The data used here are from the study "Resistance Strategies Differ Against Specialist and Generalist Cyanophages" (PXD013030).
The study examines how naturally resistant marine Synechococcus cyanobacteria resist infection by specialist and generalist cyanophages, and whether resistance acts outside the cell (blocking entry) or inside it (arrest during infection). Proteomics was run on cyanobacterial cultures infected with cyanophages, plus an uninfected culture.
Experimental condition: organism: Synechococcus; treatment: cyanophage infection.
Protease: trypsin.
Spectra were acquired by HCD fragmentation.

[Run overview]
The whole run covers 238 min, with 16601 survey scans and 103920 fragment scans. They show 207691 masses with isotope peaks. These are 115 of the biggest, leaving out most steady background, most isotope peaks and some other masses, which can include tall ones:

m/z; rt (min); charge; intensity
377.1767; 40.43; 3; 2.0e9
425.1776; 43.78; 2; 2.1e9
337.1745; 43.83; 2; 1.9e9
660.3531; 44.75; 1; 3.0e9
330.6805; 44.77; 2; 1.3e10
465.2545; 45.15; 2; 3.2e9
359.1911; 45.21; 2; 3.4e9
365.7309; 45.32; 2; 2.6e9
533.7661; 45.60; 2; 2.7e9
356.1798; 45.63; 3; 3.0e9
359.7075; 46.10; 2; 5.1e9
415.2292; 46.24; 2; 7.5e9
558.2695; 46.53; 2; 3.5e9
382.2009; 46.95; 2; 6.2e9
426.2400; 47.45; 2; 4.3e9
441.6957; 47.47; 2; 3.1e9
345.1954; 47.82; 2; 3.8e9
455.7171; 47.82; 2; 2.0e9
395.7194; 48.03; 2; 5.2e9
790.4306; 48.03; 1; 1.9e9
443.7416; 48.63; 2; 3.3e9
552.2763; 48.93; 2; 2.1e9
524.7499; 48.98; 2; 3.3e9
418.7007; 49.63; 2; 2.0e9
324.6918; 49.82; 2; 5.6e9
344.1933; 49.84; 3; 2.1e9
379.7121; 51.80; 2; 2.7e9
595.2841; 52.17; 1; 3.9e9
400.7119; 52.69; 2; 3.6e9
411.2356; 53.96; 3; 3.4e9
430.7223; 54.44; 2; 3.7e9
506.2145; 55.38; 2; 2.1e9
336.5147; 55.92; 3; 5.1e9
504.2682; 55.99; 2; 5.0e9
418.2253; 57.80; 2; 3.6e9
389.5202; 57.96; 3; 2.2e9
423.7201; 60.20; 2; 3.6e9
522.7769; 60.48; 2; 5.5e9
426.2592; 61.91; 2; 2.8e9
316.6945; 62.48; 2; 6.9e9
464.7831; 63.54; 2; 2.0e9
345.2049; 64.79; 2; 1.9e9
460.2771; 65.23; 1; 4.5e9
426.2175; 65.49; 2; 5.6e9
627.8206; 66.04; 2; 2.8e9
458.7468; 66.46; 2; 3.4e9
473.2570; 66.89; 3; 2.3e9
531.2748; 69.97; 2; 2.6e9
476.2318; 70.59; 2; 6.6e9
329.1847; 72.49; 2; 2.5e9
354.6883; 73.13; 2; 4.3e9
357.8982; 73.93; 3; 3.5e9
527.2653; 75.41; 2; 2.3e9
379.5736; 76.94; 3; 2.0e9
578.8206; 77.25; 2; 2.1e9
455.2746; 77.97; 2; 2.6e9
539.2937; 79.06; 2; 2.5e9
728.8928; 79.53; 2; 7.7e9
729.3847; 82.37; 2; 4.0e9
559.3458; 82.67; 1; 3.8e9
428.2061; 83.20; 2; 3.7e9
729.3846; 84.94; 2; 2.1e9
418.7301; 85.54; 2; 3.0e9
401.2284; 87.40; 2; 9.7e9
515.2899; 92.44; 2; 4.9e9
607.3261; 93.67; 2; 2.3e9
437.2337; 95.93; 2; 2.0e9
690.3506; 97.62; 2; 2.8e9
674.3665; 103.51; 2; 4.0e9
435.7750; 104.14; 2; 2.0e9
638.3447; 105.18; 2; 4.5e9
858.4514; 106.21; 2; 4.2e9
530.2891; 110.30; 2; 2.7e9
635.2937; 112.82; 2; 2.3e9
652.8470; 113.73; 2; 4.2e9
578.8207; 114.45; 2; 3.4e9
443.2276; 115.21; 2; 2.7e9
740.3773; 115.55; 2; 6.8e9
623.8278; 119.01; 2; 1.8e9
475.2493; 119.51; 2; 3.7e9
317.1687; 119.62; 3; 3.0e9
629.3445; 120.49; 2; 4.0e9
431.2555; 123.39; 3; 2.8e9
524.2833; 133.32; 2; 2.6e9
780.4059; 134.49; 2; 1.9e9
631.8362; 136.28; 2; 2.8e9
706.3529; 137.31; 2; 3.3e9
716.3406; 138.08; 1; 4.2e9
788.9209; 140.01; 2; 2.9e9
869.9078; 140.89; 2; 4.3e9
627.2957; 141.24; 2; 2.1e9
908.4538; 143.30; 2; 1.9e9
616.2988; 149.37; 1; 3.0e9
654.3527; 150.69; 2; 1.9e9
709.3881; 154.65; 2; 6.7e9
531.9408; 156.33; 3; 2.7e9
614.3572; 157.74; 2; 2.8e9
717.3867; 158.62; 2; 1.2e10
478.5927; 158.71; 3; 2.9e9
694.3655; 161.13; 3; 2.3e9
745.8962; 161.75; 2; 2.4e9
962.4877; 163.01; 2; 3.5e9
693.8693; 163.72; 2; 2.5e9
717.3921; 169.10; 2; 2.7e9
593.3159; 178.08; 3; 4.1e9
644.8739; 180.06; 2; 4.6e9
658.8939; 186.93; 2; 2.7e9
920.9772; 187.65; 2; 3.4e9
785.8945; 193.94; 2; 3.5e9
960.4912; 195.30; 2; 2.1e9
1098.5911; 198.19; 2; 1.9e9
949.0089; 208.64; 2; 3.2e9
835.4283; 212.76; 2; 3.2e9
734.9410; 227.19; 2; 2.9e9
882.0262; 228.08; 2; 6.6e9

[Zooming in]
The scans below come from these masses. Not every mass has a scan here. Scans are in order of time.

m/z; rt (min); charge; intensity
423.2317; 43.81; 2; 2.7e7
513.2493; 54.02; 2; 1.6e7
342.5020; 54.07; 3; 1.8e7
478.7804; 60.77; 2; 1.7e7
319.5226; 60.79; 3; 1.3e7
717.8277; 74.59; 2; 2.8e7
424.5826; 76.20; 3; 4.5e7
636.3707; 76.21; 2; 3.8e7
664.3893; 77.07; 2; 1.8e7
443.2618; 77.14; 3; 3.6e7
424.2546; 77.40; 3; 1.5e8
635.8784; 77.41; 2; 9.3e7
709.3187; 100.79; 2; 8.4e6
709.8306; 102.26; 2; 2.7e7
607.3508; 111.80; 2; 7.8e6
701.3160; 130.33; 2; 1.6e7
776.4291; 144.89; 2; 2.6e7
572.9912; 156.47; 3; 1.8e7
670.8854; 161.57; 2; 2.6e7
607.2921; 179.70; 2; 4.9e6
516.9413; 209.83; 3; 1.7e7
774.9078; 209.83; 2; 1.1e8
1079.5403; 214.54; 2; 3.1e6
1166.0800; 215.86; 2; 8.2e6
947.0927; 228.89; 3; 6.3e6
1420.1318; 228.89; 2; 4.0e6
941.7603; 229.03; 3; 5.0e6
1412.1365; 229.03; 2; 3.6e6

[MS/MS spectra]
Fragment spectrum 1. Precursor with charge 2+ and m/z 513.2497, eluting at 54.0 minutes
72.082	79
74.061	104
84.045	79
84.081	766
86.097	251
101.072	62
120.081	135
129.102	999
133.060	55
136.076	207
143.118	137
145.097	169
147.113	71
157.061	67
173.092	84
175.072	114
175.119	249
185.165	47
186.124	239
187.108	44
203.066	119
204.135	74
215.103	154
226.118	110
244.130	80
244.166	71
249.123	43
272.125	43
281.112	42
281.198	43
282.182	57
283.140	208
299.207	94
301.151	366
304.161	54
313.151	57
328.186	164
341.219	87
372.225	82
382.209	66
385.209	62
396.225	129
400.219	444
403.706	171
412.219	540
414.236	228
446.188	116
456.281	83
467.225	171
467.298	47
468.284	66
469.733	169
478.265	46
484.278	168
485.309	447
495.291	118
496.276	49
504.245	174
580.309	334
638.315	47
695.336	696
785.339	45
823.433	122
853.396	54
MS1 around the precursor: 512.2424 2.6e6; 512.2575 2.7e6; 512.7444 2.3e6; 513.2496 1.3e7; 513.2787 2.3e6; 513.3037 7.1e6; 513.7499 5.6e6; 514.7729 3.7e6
Marked peaks:
- y1 +R, 175.119
- y2 +E, 304.161
- y3 +Y, 467.225
- y4 +L, 580.309
- y5 +D, 695.336
- y6 +K, 823.433
- y6++, 412.219
- y7++ +D, 469.733
- b2 +SD, 203.066
- b4 +KD, 446.188
- y6-NH3++, 403.706
- b3-H2O, 313.151
- a2, 175.072
- prec-H2O++, 504.245
- E-H2O immonium, 84.045
- K-NH3 immonium, 84.081
- L/I immonium, 86.097
- Y immonium, 136.076
Assignment: SDKDLYER (99%)

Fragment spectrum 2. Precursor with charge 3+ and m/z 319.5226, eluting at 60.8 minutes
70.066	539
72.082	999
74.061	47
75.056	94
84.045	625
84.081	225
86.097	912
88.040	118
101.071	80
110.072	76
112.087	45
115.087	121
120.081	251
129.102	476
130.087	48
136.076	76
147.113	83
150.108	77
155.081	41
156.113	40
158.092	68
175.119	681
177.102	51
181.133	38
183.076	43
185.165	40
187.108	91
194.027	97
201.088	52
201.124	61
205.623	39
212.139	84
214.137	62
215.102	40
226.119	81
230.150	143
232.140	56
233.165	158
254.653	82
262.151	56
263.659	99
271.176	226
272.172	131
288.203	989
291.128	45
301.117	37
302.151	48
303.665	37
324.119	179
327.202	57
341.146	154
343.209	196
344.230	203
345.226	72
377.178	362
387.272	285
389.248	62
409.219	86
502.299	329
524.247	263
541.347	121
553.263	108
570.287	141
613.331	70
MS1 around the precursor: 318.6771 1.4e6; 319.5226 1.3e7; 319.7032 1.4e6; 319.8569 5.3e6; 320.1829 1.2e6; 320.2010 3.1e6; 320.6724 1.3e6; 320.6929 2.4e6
Marked peaks:
- y1 +R, 175.119
- y2 +L, 288.203
- y3 +V, 387.272
- y4 +D, 502.299
- b2 +KT, 230.150
- b3 +P, 327.202
- b5 +QD, 570.287
- y1-NH3, 158.092
- y2-NH3, 271.176
- y5-NH3, 613.331
- b2-H2O, 212.139
- b5-NH3, 553.263
- internal DV-CO, 187.108
- internal DV, 215.102
- internal PQ, 226.119
- internal PQD, 341.146
- P immonium, 70.066
- V immonium, 72.082
- T immonium, 74.061
- Q-NH3 immonium, 84.045
- K-NH3 immonium, 84.081
- L/I immonium, 86.097
- D immonium, 88.040
- Q immonium, 101.071
- R-NH3 immonium, 112.087
Assignment: KTPQDVLR (99%)

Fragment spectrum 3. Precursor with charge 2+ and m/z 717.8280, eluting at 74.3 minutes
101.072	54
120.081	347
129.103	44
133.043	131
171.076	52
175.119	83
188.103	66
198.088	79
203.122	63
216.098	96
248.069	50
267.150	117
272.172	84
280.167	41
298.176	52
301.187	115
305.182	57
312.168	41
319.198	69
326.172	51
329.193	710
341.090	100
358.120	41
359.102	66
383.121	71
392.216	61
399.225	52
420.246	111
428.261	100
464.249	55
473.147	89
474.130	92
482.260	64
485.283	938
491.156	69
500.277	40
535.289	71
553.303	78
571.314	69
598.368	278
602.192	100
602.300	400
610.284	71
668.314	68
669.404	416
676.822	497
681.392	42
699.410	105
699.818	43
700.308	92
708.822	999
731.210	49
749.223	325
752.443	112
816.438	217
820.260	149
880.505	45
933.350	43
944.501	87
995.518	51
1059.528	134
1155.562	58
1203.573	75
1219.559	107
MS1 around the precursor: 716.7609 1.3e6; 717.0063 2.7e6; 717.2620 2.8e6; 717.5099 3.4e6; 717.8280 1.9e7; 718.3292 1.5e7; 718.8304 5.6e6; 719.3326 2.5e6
Marked peaks:
- y1 +R, 175.119
- y2 +P, 272.172
- y3 +G, 329.193
- y4 +V, 428.261
- y5 +G, 485.283
- y6 +I, 598.368
- y7 +A, 669.404
- y8 +M[+15.9949], 816.438
- y9 +Q, 944.501
- y10 +D, 1059.528
- y11 +C[+57.0215], 1219.559
- y11++, 610.284
- b2 +QS, 216.098
- b4 +C[+57.0215]D, 491.156
- y3-NH3, 312.168
- y8-CH4SO, 752.443
- y9-CH4SO, 880.505
- y11-CH4SO, 1155.562
- b2-H2O, 198.088
- b3-H2O, 358.120
- b3-NH3, 359.102
- b4-H2O, 473.147
- b4-NH3, 474.130
- b5-NH3, 602.192
- b6-NH3, 749.223
- b7-NH3, 820.260
- b8-NH3, 933.350
- a1, 101.072
- a2, 188.103
- prec-H2O++, 708.822
- internal SC[+57.0215], 248.069
- C(cam) immonium, 133.043
Assignment: QSC[+57.0215]DQM[+15.9949]AIGVGPR (99%)

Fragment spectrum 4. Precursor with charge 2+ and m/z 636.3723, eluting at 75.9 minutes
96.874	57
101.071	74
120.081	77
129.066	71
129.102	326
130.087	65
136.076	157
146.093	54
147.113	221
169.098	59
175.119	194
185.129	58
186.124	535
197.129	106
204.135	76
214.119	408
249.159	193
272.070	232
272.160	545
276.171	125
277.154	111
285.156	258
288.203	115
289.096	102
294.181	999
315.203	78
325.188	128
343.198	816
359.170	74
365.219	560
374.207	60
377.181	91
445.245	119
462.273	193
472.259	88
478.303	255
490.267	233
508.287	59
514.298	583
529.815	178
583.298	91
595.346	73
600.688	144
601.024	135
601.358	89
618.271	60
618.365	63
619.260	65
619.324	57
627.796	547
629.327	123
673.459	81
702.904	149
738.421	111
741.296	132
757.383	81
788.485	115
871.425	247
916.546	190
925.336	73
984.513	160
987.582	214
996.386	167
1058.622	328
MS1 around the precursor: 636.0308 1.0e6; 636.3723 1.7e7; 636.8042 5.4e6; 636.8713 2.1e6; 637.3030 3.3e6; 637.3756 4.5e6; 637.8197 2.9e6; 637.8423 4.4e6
Marked peaks:
- y1 +K, 147.113
- y6, 673.459
- y7 +N[+0.9840], 788.485
- y9 +GA, 916.546
- y10 +A, 987.582
- y11 +A, 1058.622
- y11++, 529.815
- b2 +NV, 214.119
- b3 +A, 285.156
- y1-H2O, 129.102
- y1-NH3, 130.087
- a2, 186.124
Assignment: NVAAGAN[+0.9840]AITLKK (98%)

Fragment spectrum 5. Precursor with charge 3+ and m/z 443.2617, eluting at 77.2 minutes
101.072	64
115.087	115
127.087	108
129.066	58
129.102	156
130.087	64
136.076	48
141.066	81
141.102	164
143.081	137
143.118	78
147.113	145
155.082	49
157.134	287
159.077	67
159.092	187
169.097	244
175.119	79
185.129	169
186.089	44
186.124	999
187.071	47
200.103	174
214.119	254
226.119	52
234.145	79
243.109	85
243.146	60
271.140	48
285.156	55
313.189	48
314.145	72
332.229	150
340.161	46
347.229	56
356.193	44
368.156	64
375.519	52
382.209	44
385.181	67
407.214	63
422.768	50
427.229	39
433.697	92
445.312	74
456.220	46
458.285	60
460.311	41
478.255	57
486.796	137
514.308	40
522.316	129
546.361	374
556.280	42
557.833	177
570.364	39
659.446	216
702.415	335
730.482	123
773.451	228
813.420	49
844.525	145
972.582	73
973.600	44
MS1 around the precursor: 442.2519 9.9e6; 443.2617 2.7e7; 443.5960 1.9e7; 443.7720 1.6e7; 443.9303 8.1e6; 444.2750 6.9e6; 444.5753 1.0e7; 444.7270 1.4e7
Relative to scan 4, this peptide measures about 56.03 Da heavier. Recurring here: scan 4's b2, b3 and y1. Shifted by that mass, divided by the ion's charge: that scan's y7 to 844.525, y9 to 972.582, y11++ to 557.833.
Marked peaks:
- y1 +K, 147.113
- y2 +K[+57.0215], 332.229
- y3 +L, 445.312
- y4 +T, 546.361
- y5 +I, 659.446
- y6 +A, 730.482
- y7 +N, 844.525
- y7++, 422.768
- y8++ +A, 458.285
- y9 +G, 972.582
- y9++, 486.796
- y10++ +A, 522.316
- y11++ +A, 557.833
- b2 +NV, 214.119
- b3 +A, 285.156
- b4 +A, 356.193
- y1-H2O, 129.102
- y1-NH3, 130.087
- a2, 186.124
- internal AG-CO, 101.072
- internal AA-CO, 115.087
- internal AG, 129.066
- internal AA, 143.081
- internal AI-CO, 157.134
- internal AI, 185.129
- internal AN, 186.089
- internal AAG, 200.103
- internal GAN, 243.109
- internal AAGA, 271.140
- internal AGAN, 314.145
Assignment: NVAAGANAITLK[+57.0215]K (90%)

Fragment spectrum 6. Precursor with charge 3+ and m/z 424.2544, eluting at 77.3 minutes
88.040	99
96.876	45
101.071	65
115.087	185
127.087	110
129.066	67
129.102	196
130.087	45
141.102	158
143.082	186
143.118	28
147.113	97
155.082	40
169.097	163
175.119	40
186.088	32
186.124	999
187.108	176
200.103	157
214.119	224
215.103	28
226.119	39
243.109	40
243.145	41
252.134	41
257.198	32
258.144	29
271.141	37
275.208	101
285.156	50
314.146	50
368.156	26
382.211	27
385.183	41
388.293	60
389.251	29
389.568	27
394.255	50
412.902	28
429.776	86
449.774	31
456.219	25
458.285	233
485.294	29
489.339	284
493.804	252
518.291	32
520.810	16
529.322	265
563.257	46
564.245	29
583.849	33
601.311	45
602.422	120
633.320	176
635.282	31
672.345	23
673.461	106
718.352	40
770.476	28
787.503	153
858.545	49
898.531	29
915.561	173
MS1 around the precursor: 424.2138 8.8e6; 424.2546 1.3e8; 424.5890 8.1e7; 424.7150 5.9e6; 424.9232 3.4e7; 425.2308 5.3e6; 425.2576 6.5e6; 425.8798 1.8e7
Relative to scan 5, this peptide measures about 57.02 Da lighter. Recurring here: that scan's b2, b3 and y1. Moved by the same mass: scan 5's y2 to 275.208, y3 to 388.293, y4 to 489.339, y5 to 602.422, y6 to 673.461.
Marked peaks:
- y1 +K, 147.113
- y2 +K, 275.208
- y3 +L, 388.293
- y4 +T, 489.339
- y5 +I, 602.422
- y6 +A, 673.461
- y7 +N, 787.503
- y7++, 394.255
- y8 +A, 858.545
- y8++, 429.776
- y9 +G, 915.561
- y9++, 458.285
- y10++ +A, 493.804
- y11++ +A, 529.322
- b2 +NV, 214.119
- b3 +A, 285.156
- y1-H2O, 129.102
- y1-NH3, 130.087
- y2-H2O, 257.198
- y7-NH3, 770.476
- y9-NH3, 898.531
- y9-NH3++, 449.774
- y10-NH3++, 485.294
- y11-NH3++, 520.810
- a2, 186.124
- internal AG-CO, 101.071
- internal AA-CO, 115.087
- internal AG, 129.066
- internal AA, 143.082
- internal AN, 186.088
- internal AAG, 200.103
- internal GAN, 243.109
- internal AAGA, 271.141
- internal AGAN, 314.146
Assignment: NVAAGANAITLKK (99%)

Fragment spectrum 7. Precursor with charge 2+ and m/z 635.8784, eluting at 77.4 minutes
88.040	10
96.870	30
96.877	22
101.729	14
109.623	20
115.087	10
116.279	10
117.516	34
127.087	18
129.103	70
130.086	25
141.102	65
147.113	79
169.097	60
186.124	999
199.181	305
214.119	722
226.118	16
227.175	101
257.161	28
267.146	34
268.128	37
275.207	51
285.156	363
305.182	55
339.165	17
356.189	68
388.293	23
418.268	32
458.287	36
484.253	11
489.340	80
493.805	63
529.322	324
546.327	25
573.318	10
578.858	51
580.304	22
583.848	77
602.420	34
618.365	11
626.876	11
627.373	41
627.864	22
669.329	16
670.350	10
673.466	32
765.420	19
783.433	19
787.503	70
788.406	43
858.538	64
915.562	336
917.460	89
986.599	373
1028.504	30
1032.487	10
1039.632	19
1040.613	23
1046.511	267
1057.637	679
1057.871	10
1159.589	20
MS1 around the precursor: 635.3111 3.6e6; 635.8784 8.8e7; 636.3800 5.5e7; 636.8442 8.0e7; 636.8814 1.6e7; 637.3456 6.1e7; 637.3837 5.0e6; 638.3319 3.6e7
Same neutral mass as scan 6, in a different charge state and at about the same time. The peaks in common include that scan's y5, y6, y7, y8, y9, y9++, y10++ and y11++.
Marked peaks:
- y1 +K, 147.113
- y2 +K, 275.207
- y3 +L, 388.293
- y4 +T, 489.340
- y5 +I, 602.420
- y6 +A, 673.466
- y7 +N, 787.503
- y8 +A, 858.538
- y9 +G, 915.562
- y9++, 458.287
- y10 +A, 986.599
- y10++, 493.805
- y11 +A, 1057.637
- y11++, 529.322
- y12++ +V, 578.858
- b2 +NV, 214.119
- b3 +A, 285.156
- b4 +A, 356.189
- b6 +GA, 484.253
- b8 +NA, 669.329
- y1-H2O, 129.103
- y1-NH3, 130.086
- y11-H2O, 1039.632
- y11-NH3, 1040.613
- b3-H2O, 267.146
- b3-NH3, 268.128
- b4-NH3, 339.165
- a2, 186.124
- a3, 257.161
- prec-H2O++, 626.876
- prec-NH3++, 627.373
Assignment: NVAAGANAITLKK (99%)

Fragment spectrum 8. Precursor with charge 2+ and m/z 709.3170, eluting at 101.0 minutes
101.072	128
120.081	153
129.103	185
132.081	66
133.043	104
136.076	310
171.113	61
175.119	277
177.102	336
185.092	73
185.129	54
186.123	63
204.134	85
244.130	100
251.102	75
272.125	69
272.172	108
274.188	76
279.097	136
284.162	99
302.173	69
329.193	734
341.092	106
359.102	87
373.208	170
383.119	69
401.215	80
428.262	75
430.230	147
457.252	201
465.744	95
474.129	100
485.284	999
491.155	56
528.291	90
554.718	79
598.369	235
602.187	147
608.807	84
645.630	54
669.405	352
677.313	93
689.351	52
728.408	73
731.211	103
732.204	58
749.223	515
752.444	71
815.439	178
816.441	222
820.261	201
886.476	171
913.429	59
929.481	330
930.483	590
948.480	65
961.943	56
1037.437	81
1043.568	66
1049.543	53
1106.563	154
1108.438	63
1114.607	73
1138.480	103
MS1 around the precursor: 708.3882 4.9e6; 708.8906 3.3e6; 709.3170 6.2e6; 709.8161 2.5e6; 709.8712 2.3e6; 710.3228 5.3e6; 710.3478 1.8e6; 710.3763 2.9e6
Compared with scan 3, the neutral mass is about 17.02 Da lighter. Shared peaks include scan 3's y1, y2, y3, y4, y5, y6, y7 and y8. Shifted by that mass: scan 3's b4 to 474.129.
Marked peaks:
- y1 +R, 175.119
- y2 +P, 272.172
- y3 +G, 329.193
- y4 +V, 428.262
- y5 +G, 485.284
- y6 +I, 598.369
- y7 +A, 669.405
- y8 +M[+15.9949], 816.441
- b3 +[-17.0265]-QSC[+57.0215], 359.102
- b4 +D, 474.129
- b5 +Q, 602.187
- b6 +M[+15.9949], 749.223
- b7 +A, 820.261
- y8-CH4SO, 752.444
- b3-H2O, 341.092
- b6-H2O, 731.211
- b6-NH3, 732.204
- prec-CH4SO++, 677.313
- internal IG, 171.113
- internal AI, 185.129
- internal SC[+57.0215]DQ, 491.155
- Q immonium, 101.072
- C(cam) immonium, 133.043
Assignment: [-17.0265]-QSC[+57.0215]DQM[+15.9949]AIGVGPR (99%)

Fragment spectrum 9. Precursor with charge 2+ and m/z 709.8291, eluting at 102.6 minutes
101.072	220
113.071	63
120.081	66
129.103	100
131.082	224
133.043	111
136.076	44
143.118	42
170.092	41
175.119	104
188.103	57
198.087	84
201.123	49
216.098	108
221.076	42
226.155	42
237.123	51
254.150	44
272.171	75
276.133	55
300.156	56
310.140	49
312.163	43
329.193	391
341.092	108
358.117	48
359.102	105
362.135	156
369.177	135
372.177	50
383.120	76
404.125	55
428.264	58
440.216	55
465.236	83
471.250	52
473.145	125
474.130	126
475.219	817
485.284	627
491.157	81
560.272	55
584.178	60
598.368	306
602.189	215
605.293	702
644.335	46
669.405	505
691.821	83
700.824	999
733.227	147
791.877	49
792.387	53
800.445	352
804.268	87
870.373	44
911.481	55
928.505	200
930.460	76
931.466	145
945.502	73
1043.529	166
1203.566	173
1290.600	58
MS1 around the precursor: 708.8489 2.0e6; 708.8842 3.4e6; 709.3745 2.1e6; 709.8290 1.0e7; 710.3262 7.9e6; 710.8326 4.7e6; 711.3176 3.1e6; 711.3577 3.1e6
Compared with scan 3, this peptide measures about 16.00 Da lighter. Recurring here: that scan's b4, y1, y2, y3, y4, y5, y6 and y7. Shifted by that mass: that scan's y8 to 800.445, y9 to 928.505, y10 to 1043.529, y11 to 1203.566.
Marked peaks:
- y1 +R, 175.119
- y2 +P, 272.171
- y3 +G, 329.193
- y4 +V, 428.264
- y5 +G, 485.284
- y6 +I, 598.368
- y7 +A, 669.405
- y8 +M, 800.445
- y9 +Q, 928.505
- y10 +D, 1043.529
- y11 +C[+57.0215], 1203.566
- y12 +S, 1290.600
- b2 +QS, 216.098
- b4 +C[+57.0215]D, 491.157
- y9-NH3, 911.481
- b2-H2O, 198.087
- b3-H2O, 358.117
- b3-NH3, 359.102
- b4-H2O, 473.145
- b4-NH3, 474.130
- b5-NH3, 602.189
- b6-NH3, 733.227
- b7-NH3, 804.268
- a1, 101.072
- a2, 188.103
- prec-H2O++, 700.824
- internal VGP, 254.150
- internal C[+57.0215]DQ, 404.125
- C(cam) immonium, 133.043
Assignment: QSC[+57.0215]DQMAIGVGPR (99%)

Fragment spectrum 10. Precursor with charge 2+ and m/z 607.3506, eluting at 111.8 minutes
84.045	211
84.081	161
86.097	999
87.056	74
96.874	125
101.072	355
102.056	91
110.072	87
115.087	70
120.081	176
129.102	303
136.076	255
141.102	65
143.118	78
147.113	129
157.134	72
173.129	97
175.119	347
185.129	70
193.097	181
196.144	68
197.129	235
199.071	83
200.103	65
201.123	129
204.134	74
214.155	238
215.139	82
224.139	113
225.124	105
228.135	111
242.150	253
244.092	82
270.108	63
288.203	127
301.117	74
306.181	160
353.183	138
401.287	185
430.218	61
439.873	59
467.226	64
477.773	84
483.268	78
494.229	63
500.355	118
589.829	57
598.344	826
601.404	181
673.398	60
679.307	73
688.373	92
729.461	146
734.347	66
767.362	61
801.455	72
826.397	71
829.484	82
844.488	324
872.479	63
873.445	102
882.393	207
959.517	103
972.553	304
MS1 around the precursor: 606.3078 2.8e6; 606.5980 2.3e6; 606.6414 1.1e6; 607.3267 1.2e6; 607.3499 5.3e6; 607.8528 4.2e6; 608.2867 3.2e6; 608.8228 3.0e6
Marked peaks:
- y1 +R, 175.119
- y2 +I, 288.203
- y3 +L, 401.287
- y4 +V, 500.355
- y5 +T, 601.404
- y6 +Q, 729.461
- y7 +D, 844.488
- y8 +Q, 972.553
- b2 +QL, 242.150
- y8-H2O++, 477.773
- b2-H2O, 224.139
- b2-NH3, 225.124
- b3-NH3, 353.183
- b4-H2O, 467.226
- a1, 101.072
- a2, 214.155
- prec-H2O++, 598.344
- internal TV-CO, 173.129
- internal TV, 201.123
- internal QD, 244.092
- Q-NH3 immonium, 84.045
- L/I immonium, 86.097
Assignment: QLQDQTVLIR (99%)

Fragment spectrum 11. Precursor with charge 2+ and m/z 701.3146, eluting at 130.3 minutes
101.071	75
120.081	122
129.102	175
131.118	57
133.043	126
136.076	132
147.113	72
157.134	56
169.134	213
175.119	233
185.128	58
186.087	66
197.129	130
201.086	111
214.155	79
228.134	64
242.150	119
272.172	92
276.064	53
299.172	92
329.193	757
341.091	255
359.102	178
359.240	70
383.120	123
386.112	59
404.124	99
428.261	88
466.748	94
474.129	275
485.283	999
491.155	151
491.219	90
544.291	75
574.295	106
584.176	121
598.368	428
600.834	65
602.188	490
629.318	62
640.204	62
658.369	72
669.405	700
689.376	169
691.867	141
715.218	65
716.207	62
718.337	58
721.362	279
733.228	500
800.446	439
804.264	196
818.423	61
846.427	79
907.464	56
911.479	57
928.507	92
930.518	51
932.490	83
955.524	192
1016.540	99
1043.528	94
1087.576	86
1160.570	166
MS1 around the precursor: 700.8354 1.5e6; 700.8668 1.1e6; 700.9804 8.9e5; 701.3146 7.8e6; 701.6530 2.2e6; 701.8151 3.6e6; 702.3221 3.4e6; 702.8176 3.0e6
Compared with scan 8, the neutral mass is about 16.00 Da lighter. Recurring here: scan 8's b5, y1, y2, y3, y4, y5, y6 and y7. Moved by the same mass: scan 8's b6 to 733.228, b7 to 804.264, y8 to 800.446.
Marked peaks:
- y1 +R, 175.119
- y2 +P, 272.172
- y3 +G, 329.193
- y4 +V, 428.261
- y5 +G, 485.283
- y6 +I, 598.368
- y7 +A, 669.405
- y8 +M, 800.446
- y9 +Q, 928.507
- y10 +D, 1043.528
- b3 +[-17.0265]-QSC[+57.0215], 359.102
- b4 +D, 474.129
- b5 +Q, 602.188
- b6 +M, 733.228
- b7 +A, 804.264
- y9-NH3, 911.479
- b3-H2O, 341.091
- b5-H2O, 584.176
- b6-H2O, 715.218
- b6-NH3, 716.207
- internal AI-CO, 157.134
- internal AI, 185.128
- internal AIG, 242.150
- internal C[+57.0215]D, 276.064
- internal C[+57.0215]DQ, 404.124
- internal SC[+57.0215]DQ, 491.155
- Q immonium, 101.071
- C(cam) immonium, 133.043
Assignment: [-17.0265]-QSC[+57.0215]DQMAIGVGPR (99%)

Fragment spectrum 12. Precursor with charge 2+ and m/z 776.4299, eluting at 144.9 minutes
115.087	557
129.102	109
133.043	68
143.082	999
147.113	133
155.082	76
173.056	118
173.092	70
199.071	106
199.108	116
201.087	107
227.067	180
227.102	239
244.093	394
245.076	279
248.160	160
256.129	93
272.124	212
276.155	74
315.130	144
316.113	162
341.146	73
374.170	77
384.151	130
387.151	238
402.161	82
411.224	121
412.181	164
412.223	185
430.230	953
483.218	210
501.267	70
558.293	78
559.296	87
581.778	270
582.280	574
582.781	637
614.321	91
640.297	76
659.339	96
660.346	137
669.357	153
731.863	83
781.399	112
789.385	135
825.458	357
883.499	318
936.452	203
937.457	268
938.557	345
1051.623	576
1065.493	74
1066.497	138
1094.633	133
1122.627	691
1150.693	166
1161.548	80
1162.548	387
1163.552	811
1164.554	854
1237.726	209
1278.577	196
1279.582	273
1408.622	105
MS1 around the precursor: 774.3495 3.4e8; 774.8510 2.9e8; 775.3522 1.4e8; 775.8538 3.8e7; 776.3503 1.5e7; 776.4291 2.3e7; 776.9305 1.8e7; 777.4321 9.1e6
Marked peaks:
- y3 +TGV, 276.155
- y5 +PG, 430.230
- y6 +A, 501.267
- y8 +PA, 669.357
- y9 +R, 825.458
- y11 +LI, 1051.623
- y12 +V, 1150.693
- y13 +S, 1237.726
- b2 +DG, 173.056
- b3 +A, 244.093
- b4 +A, 315.130
- b5 +S, 402.161
- b7 +VL, 614.321
- b9 +IR, 883.499
- b12 +PAA, 1122.627
- y5-H2O, 412.223
- b5-H2O, 384.151
- b6-H2O, 483.218
- a5, 374.170
- a12, 1094.633
- internal PGT, 256.129
Assignment: DGAASVLIRPAAPGTGV (99%)

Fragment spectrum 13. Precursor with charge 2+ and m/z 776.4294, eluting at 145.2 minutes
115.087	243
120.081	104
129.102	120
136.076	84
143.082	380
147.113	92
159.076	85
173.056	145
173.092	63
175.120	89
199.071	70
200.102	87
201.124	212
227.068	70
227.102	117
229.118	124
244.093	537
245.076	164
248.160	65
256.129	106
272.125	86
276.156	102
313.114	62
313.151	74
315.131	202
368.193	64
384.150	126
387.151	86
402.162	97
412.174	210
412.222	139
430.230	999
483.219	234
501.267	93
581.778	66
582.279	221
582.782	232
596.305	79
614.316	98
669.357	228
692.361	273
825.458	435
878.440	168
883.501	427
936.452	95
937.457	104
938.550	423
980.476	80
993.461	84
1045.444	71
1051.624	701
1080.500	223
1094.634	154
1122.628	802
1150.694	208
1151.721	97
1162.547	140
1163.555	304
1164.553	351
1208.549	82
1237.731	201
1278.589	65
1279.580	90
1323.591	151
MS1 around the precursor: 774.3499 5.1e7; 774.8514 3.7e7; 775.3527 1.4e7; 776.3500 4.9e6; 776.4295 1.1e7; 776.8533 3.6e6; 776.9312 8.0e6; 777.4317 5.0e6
The same precursor as scan 12 and at about the same time. Recurring here: that scan's y3, y5, y6, y8, y9, y11, y12 and y13.
Marked peaks:
- y3 +TGV, 276.156
- y5 +PG, 430.230
- y6 +A, 501.267
- y8 +PA, 669.357
- y9 +R, 825.458
- y10 +I, 938.550
- y11 +L, 1051.624
- y12 +V, 1150.694
- y13 +S, 1237.731
- b2 +DG, 173.056
- b3 +A, 244.093
- b4 +A, 315.131
- b5 +S, 402.162
- b7 +VL, 614.316
- b9 +IR, 883.501
- b12 +PAA, 1122.628
- y5-H2O, 412.222
- b5-H2O, 384.150
- b6-H2O, 483.219
- b7-H2O, 596.305
- a12, 1094.634
- internal AA-CO, 115.087
- internal AA, 143.082
- internal AS, 159.076
- internal GAA, 200.102
- internal PGT, 256.129
- internal PGTG, 313.151
Assignment: DGAASVLIRPAAPGTGV (99%)

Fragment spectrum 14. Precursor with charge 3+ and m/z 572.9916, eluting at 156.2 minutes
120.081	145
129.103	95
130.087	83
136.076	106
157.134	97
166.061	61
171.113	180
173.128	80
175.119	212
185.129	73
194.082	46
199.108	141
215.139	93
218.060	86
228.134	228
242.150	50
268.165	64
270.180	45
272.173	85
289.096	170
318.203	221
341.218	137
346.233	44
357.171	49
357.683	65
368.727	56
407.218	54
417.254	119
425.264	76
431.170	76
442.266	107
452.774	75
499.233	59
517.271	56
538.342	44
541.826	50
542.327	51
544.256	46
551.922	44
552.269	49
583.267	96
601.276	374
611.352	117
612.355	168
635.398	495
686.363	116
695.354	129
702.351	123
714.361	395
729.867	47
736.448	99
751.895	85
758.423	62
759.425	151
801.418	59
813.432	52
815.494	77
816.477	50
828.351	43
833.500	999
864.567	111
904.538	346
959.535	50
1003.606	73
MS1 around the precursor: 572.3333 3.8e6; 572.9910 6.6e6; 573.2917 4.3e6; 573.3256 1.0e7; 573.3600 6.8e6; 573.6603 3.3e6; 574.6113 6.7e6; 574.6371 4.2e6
Marked peaks:
- y1 +R, 175.119
- y3 +LH, 425.264
- y4 +I, 538.342
- y5 +P, 635.398
- y5++, 318.203
- y6 +T, 736.448
- y6++, 368.727
- y7 +P, 833.500
- y7++, 417.254
- y8 +A, 904.538
- y8++, 452.774
- y9 +V, 1003.606
- b2 +C[+57.0215]G, 218.060
- b3 +A, 289.096
- b5 +AA, 431.170
- b6 +L, 544.256
- b7 +G, 601.276
- b8 +L, 714.361
- b9 +V, 813.432
- y7-H2O, 815.494
- y7-NH3, 816.477
- b7-H2O, 583.267
- a8, 686.363
- internal AL-CO, 157.134
- internal LG, 171.113
- internal AL, 185.129
- internal PT, 199.108
- internal ALG, 242.150
- internal VAP, 268.165
- internal GLV, 270.180
- internal GLVA, 341.218
Assignment: C[+57.0215]GAAALGLVAPTPILHR (99%)

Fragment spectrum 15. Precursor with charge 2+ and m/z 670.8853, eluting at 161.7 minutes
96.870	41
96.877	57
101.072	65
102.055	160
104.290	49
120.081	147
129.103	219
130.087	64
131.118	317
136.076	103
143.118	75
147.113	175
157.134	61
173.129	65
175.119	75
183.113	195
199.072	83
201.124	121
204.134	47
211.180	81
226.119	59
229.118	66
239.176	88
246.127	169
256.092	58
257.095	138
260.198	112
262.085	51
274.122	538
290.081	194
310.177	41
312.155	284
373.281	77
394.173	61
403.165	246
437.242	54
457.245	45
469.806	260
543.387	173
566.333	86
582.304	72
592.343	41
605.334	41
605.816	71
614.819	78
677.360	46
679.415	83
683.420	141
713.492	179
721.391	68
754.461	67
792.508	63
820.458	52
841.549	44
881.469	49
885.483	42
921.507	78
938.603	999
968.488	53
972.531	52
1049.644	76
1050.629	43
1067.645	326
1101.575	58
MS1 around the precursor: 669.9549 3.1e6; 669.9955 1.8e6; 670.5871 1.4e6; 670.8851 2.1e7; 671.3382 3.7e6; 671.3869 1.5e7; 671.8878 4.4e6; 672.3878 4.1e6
Marked peaks:
- y1 +K, 147.113
- y2 +I, 260.198
- y3 +I, 373.281
- y5 +GI, 543.387
- y7 +GL, 713.492
- y8 +Q, 841.549
- y9 +P, 938.603
- y9++, 469.806
- y10 +E, 1067.645
- b2 +LC[+57.0215], 274.122
- b3 +E, 403.165
- b9, 968.488
- y1-H2O, 129.103
- y1-NH3, 130.087
- y10-H2O, 1049.644
- y10-NH3, 1050.629
- y11-H2O++, 605.334
- a2, 246.127
- internal PQ, 226.119
- internal C[+57.0215]E-CO, 262.085
- internal C[+57.0215]E, 290.081
- internal PQGLGI, 566.333
- Q immonium, 101.072
- E immonium, 102.055
Assignment: LC[+57.0215]EPQGLGIIIK (99%)

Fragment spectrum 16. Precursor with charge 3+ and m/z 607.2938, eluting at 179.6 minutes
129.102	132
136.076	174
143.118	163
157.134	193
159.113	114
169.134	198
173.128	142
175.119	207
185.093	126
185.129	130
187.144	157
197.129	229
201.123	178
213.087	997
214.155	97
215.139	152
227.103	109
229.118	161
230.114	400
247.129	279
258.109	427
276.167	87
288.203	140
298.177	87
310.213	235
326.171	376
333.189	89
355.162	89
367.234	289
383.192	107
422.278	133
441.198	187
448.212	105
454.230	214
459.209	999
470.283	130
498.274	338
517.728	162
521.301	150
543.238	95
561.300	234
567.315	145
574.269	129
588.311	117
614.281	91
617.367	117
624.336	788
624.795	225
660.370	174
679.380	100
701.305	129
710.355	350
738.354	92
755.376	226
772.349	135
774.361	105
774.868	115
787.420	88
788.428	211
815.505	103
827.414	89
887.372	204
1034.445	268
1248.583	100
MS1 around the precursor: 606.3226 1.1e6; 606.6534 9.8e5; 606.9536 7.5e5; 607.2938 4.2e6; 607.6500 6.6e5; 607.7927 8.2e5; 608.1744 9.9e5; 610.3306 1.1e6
Marked peaks:
- y1 +R, 175.119
- y4 +HAC[+57.0215], 543.238
- y5 +A, 614.281
- y6 +S, 701.305
- y7 +A, 772.349
- y8 +D, 887.372
- y9 +F, 1034.445
- y9++, 517.728
- y10++ +L, 574.269
- y11 +T, 1248.583
- y11++, 624.795
- y14++ +DAI, 774.361
- y14++ isotope, 774.868
Assignment: NGVDAITLFDASAHAC[+57.0215]R as its M+2 isotope (85%)

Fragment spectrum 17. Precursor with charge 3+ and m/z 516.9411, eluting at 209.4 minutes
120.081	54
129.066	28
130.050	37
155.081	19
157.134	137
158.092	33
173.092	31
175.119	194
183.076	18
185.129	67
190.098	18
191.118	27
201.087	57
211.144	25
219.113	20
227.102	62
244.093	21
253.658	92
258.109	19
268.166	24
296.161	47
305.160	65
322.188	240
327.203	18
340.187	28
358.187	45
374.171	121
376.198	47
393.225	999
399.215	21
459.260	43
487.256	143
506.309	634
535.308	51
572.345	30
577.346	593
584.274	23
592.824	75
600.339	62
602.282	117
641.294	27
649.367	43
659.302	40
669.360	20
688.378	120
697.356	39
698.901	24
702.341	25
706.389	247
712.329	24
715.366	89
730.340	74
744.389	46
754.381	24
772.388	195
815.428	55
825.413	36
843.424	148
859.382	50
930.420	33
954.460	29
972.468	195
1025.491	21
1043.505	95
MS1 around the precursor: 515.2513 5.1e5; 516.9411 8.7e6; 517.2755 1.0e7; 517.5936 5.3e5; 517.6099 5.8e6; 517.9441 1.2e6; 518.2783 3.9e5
Marked peaks:
- y1 +R, 175.119
- y2 +F, 322.188
- y3 +A, 393.225
- y4 +I, 506.309
- y4++, 253.658
- y5 +A, 577.346
- y6 +E, 706.389
- b2 +LP, 211.144
- b3 +E, 340.187
- b4 +F, 487.256
- b5 +L, 600.339
- b6 +D, 715.366
- b7 +G, 772.388
- b8 +A, 843.424
- b9 +E, 972.468
- b10 +A, 1043.505
- y1-NH3, 158.092
- y2-NH3, 305.160
- y3-NH3, 376.198
- y6-H2O, 688.378
- b6-H2O, 697.356
- b7-H2O, 754.381
- b8-H2O, 825.413
- b9-H2O, 954.460
- b10-H2O, 1025.491
- a4, 459.260
- a5, 572.345
- a7, 744.389
- a8, 815.428
- internal GA, 129.066
- internal AI-CO, 157.134
- internal AE-CO, 173.092
- internal AE-H2O, 183.076
- internal AI, 185.129
- internal AF-CO, 191.118
- internal AE, 201.087
- internal AF, 219.113
- internal PE, 227.102
- internal DGA, 244.093
- internal GAE, 258.109
- internal PEF, 374.171
- internal PEFLD, 602.282
- internal PEFLDG, 659.302
- F immonium, 120.081
Assignment: LPEFLDGAEAIAFR (95%)

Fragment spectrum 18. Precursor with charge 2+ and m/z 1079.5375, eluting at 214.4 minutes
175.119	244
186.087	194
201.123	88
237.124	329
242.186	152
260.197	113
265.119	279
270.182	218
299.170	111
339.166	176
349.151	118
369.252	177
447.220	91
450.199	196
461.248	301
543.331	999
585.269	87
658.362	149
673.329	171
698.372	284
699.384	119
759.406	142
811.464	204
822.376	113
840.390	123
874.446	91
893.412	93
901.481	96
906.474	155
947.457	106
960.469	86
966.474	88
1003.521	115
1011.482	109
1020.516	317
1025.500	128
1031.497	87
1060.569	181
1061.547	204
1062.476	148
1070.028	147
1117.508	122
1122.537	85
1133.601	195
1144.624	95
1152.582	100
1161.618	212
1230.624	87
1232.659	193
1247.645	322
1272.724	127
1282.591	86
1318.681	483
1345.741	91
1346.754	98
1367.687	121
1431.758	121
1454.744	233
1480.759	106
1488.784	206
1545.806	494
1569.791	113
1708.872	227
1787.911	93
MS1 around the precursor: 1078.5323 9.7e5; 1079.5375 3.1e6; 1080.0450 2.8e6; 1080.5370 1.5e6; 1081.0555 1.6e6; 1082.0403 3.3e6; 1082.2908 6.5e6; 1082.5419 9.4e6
Marked peaks:
- y2 +IK, 260.197
- y4 +PW, 543.331
- y5 +D, 658.362
- y6 +T, 759.406
- y7 +F, 906.474
- y8 +N, 1020.516
- y9 +L, 1133.601
- y10 +N, 1247.645
- y11 +A, 1318.681
- y12 +L, 1431.758
- y13 +G, 1488.784
- y14 +G, 1545.806
- y15 +Y, 1708.872
- b2 +TY, 265.119
- b4 +GQ, 450.199
- b8, 840.390
- y2-H2O, 242.186
- y10-NH3, 1230.624
- b8-H2O, 822.376
- b9-H2O, 893.412
- a2, 237.124
- internal GQ, 186.087
- internal LAN, 299.170
- internal YGQ, 349.151
Assignment: TYGQYGGLANLNFTDPWIK (99%)

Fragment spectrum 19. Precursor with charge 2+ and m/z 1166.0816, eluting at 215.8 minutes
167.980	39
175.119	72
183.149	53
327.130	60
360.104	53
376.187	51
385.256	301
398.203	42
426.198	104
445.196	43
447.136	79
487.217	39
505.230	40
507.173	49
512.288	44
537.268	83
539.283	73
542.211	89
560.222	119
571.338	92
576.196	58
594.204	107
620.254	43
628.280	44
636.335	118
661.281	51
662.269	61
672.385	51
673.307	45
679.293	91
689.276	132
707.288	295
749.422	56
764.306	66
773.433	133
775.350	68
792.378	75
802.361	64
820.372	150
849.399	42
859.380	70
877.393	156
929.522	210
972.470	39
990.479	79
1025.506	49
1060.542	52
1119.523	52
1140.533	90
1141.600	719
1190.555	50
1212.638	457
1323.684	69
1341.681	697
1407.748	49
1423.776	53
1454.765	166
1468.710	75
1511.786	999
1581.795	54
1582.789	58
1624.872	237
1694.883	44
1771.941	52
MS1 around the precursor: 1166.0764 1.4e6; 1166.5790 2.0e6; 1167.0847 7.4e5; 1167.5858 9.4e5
Marked peaks:
- y1 +R, 175.119
- y3 +PI, 385.256
- y4 +W, 571.338
- y5 +T, 672.385
- y6 +T, 773.433
- y8 +GV, 929.522
- y10 +PD, 1141.600
- y11 +A, 1212.638
- y12 +E, 1341.681
- y13 +I, 1454.765
- y14 +G, 1511.786
- y15 +I, 1624.872
- y16 +F, 1771.941
- b4, 445.196
- b5 +D, 560.222
- b6 +F, 707.288
- b7 +I, 820.372
- b8 +G, 877.393
- b9 +I, 990.479
- b10 +E, 1119.523
- b11 +A, 1190.555
- b5-H2O, 542.211
- b6-H2O, 689.276
- b7-H2O, 802.361
- b8-H2O, 859.380
- b9-H2O, 972.470
- a6, 679.293
- a7, 792.378
- a8, 849.399
- internal DED, 360.104
- internal DFI, 376.187
- internal SDED, 447.136
- internal EDFI, 505.230
- internal DEDF, 507.173
Assignment: LSDEDFIGIEAPDGVTTWPIR (99%)

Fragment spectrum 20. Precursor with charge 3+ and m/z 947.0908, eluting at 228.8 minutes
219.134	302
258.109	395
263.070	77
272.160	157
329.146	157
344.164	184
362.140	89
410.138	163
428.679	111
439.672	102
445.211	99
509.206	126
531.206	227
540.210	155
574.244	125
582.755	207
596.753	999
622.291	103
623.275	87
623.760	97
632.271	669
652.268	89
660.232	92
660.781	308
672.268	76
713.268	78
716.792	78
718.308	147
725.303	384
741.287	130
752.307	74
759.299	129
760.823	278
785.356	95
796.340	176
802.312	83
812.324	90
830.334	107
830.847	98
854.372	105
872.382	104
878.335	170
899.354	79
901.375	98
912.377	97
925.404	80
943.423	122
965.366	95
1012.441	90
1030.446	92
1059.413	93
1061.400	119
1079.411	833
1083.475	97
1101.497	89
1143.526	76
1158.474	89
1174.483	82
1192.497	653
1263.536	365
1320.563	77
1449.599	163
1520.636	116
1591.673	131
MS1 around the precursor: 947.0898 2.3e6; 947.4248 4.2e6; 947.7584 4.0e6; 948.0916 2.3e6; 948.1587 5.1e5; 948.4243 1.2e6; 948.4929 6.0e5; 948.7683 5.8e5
Marked peaks:
- y2 +IS, 219.134
- b3 +M[+15.9949]PV, 344.164
- b4 +T, 445.211
- b7 +TGD, 718.308
- b8 +C[+57.0215], 878.335
- b9 +S, 965.366
- b10 +N, 1079.411
- b11 +I, 1192.497
- b12 +A, 1263.536
- b13 +G, 1320.563
- b14 +E, 1449.599
- b15 +A, 1520.636
- b16 +A, 1591.673
- y3-H2O, 272.160
- b9-CH4SO, 901.375
- b10-H2O, 1061.400
- b11-H2O, 1174.483
- internal AGE, 258.109
- internal AGEA, 329.146
- internal DM[+15.9949]V, 362.140
- internal FDM[+15.9949], 410.138
- internal FDM[+15.9949]V, 509.206
Assignment: M[+15.9949]PVTTGDC[+57.0215]SNIAGEAASYFDM[+15.9949]VISAIS (99%)

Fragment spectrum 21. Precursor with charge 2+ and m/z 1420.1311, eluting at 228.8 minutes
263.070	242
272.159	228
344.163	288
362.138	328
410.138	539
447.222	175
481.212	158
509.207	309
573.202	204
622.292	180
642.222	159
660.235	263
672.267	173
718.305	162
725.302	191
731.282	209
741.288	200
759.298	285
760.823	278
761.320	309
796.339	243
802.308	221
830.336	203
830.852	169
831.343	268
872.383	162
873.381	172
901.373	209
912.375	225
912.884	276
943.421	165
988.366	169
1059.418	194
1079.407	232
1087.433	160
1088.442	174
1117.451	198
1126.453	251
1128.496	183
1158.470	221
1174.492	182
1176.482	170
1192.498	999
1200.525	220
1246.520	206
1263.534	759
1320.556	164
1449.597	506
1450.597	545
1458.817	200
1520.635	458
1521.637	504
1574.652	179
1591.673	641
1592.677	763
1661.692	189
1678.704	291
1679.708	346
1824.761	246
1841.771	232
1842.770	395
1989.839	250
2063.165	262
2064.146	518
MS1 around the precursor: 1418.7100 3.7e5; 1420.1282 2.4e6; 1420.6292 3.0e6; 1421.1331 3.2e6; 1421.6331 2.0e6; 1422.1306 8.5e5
Same neutral mass as scan 20, in a different charge state and at about the same time. The peaks in common include that scan's b7, b10, b11, b12, b13, b14, b15 and b16.
Marked peaks:
- b3 +M[+15.9949]PV, 344.163
- b7, 718.305
- b10 +C[+57.0215]SN, 1079.407
- b11 +I, 1192.498
- b12 +A, 1263.534
- b13 +G, 1320.556
- b14 +E, 1449.597
- b15 +A, 1520.635
- b16 +A, 1591.673
- b17 +S, 1678.704
- b18 +Y, 1841.771
- y3-H2O, 272.159
- b9-CH4SO, 901.373
- b11-CH4SO, 1128.496
- b11-H2O, 1174.492
- b16-NH3, 1574.652
- b17-NH3, 1661.692
- internal DM[+15.9949]V, 362.138
- internal FDM[+15.9949], 410.138
- internal FDM[+15.9949]V, 509.207
- internal YFDM[+15.9949], 573.202
- b14 isotope, 1450.597
- b15 isotope, 1521.637
- b16 isotope, 1592.677
- b17 isotope, 1679.708
- b18 isotope, 1842.770
Assignment: M[+15.9949]PVTTGDC[+57.0215]SNIAGEAASYFDM[+15.9949]VISAIS (85%)

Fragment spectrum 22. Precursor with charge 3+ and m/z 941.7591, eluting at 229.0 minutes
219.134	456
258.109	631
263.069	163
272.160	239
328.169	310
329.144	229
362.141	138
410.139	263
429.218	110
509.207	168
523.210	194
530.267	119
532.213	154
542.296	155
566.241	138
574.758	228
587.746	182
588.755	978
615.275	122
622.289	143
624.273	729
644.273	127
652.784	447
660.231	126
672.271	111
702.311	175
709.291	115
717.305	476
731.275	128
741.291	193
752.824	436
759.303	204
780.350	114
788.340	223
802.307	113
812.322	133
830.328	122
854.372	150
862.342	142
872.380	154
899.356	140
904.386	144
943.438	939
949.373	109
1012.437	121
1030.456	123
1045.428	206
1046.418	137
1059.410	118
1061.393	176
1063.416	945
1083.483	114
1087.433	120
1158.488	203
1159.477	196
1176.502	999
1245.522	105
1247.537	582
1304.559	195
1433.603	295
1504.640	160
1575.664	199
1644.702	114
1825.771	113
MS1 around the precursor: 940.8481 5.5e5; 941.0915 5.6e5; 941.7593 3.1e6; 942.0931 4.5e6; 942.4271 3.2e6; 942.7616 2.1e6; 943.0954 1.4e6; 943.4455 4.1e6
Against scan 21, the neutral mass is about 15.99 Da lighter. Moved by the same mass: scan 21's b3 to 328.169, b7 to 702.311, b10 to 1063.416, b11 to 1176.502, b12 to 1247.537.
Marked peaks:
- y2 +IS, 219.134
- b3 +MPV, 328.169
- b4 +T, 429.218
- b5 +T, 530.267
- b7 +GD, 702.311
- b8 +C[+57.0215], 862.342
- b9 +S, 949.373
- b10 +N, 1063.416
- b11 +I, 1176.502
- b12 +A, 1247.537
- b13 +G, 1304.559
- b14 +E, 1433.603
- b15 +A, 1504.640
- b16 +A, 1575.664
- b18 +SY, 1825.771
- y3-H2O, 272.160
- b11-H2O, 1158.488
- b11-NH3, 1159.477
- b17-H2O, 1644.702
- internal AGE, 258.109
- internal AGEA, 329.144
- internal DM[+15.9949]V, 362.141
- internal FDM[+15.9949], 410.139
- internal FDM[+15.9949]V, 509.207
Assignment: MPVTTGDC[+57.0215]SNIAGEAASYFDM[+15.9949]VISAIS (90%); alternatively PMVTTGDC[+57.0215]SNIAGEAASYFDM[+15.9949]VISAIS (5%)

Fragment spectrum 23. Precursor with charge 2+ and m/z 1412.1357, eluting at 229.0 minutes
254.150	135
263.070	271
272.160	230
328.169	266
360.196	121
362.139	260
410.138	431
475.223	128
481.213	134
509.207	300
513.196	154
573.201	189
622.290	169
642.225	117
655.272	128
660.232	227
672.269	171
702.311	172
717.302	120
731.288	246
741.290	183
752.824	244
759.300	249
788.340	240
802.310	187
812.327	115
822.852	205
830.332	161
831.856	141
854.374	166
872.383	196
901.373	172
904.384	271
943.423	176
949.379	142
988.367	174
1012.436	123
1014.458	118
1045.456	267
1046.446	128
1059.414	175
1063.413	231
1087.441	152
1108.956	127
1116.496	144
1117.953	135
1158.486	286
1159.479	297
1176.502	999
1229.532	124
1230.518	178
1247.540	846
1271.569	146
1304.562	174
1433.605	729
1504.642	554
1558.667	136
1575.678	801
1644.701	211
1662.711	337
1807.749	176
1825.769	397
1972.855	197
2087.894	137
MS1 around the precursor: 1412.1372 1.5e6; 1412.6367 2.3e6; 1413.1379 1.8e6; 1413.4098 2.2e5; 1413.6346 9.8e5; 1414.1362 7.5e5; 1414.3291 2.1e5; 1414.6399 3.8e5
Marked peaks:
- b3 +PMV, 328.169
- b7, 702.311
- b9 +C[+57.0215]S, 949.379
- b10 +N, 1063.413
- b11 +I, 1176.502
- b12 +A, 1247.540
- b13 +G, 1304.562
- b14 +E, 1433.605
- b15 +A, 1504.642
- b16 +A, 1575.678
- b17 +S, 1662.711
- b18 +Y, 1825.769
- b19 +F, 1972.855
- y3-H2O, 272.160
- b11-H2O, 1158.486
- b11-NH3, 1159.479
- b12-H2O, 1229.532
- b12-NH3, 1230.518
- b17-H2O, 1644.701
- b18-H2O, 1807.749
- internal DM[+15.9949], 263.070
- internal M[+15.9949]VI, 360.196
- internal DM[+15.9949]V, 362.139
- internal FDM[+15.9949], 410.138
- internal DM[+15.9949]VI, 475.223
- internal FDM[+15.9949]V, 509.207
- internal SYFD, 513.196
- internal YFDM[+15.9949], 573.201
Assignment: PMVTTGDC[+57.0215]SNIAGEAASYFDM[+15.9949]VISAIS (45%); alternatively MPVTTGDC[+57.0215]SNIAGEAASYFDM[+15.9949]VISAIS (30%)

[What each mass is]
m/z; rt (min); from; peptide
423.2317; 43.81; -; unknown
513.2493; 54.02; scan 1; SDKDLYER
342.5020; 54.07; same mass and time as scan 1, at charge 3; SDKDLYER
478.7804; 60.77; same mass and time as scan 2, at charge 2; KTPQDVLR
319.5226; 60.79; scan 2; KTPQDVLR
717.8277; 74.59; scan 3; QSC[+57.0215]DQM[+15.9949]AIGVGPR
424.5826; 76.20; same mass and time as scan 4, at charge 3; NVAAGAN[+0.9840]AITLKK
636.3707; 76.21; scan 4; NVAAGAN[+0.9840]AITLKK
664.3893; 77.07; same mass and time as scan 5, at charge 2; NVAAGANAITLK[+57.0215]K
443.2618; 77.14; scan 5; NVAAGANAITLK[+57.0215]K
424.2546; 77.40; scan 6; NVAAGANAITLKK
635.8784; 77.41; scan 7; NVAAGANAITLKK
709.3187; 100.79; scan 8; [-17.0265]-QSC[+57.0215]DQM[+15.9949]AIGVGPR
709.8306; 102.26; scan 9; QSC[+57.0215]DQMAIGVGPR
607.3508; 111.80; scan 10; QLQDQTVLIR
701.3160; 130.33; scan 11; [-17.0265]-QSC[+57.0215]DQMAIGVGPR
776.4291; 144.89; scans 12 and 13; DGAASVLIRPAAPGTGV
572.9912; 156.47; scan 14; C[+57.0215]GAAALGLVAPTPILHR
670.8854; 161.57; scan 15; LC[+57.0215]EPQGLGIIIK
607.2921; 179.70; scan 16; NGVDAITLFDASAHAC[+57.0215]R as its M+2 isotope
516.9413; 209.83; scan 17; LPEFLDGAEAIAFR
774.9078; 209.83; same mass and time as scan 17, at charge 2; LPEFLDGAEAIAFR
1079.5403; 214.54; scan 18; TYGQYGGLANLNFTDPWIK
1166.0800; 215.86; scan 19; LSDEDFIGIEAPDGVTTWPIR
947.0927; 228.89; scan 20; M[+15.9949]PVTTGDC[+57.0215]SNIAGEAASYFDM[+15.9949]VISAIS
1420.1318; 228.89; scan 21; M[+15.9949]PVTTGDC[+57.0215]SNIAGEAASYFDM[+15.9949]VISAIS
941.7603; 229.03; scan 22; MPVTTGDC[+57.0215]SNIAGEAASYFDM[+15.9949]VISAIS
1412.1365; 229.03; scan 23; PMVTTGDC[+57.0215]SNIAGEAASYFDM[+15.9949]VISAIS (only a guess)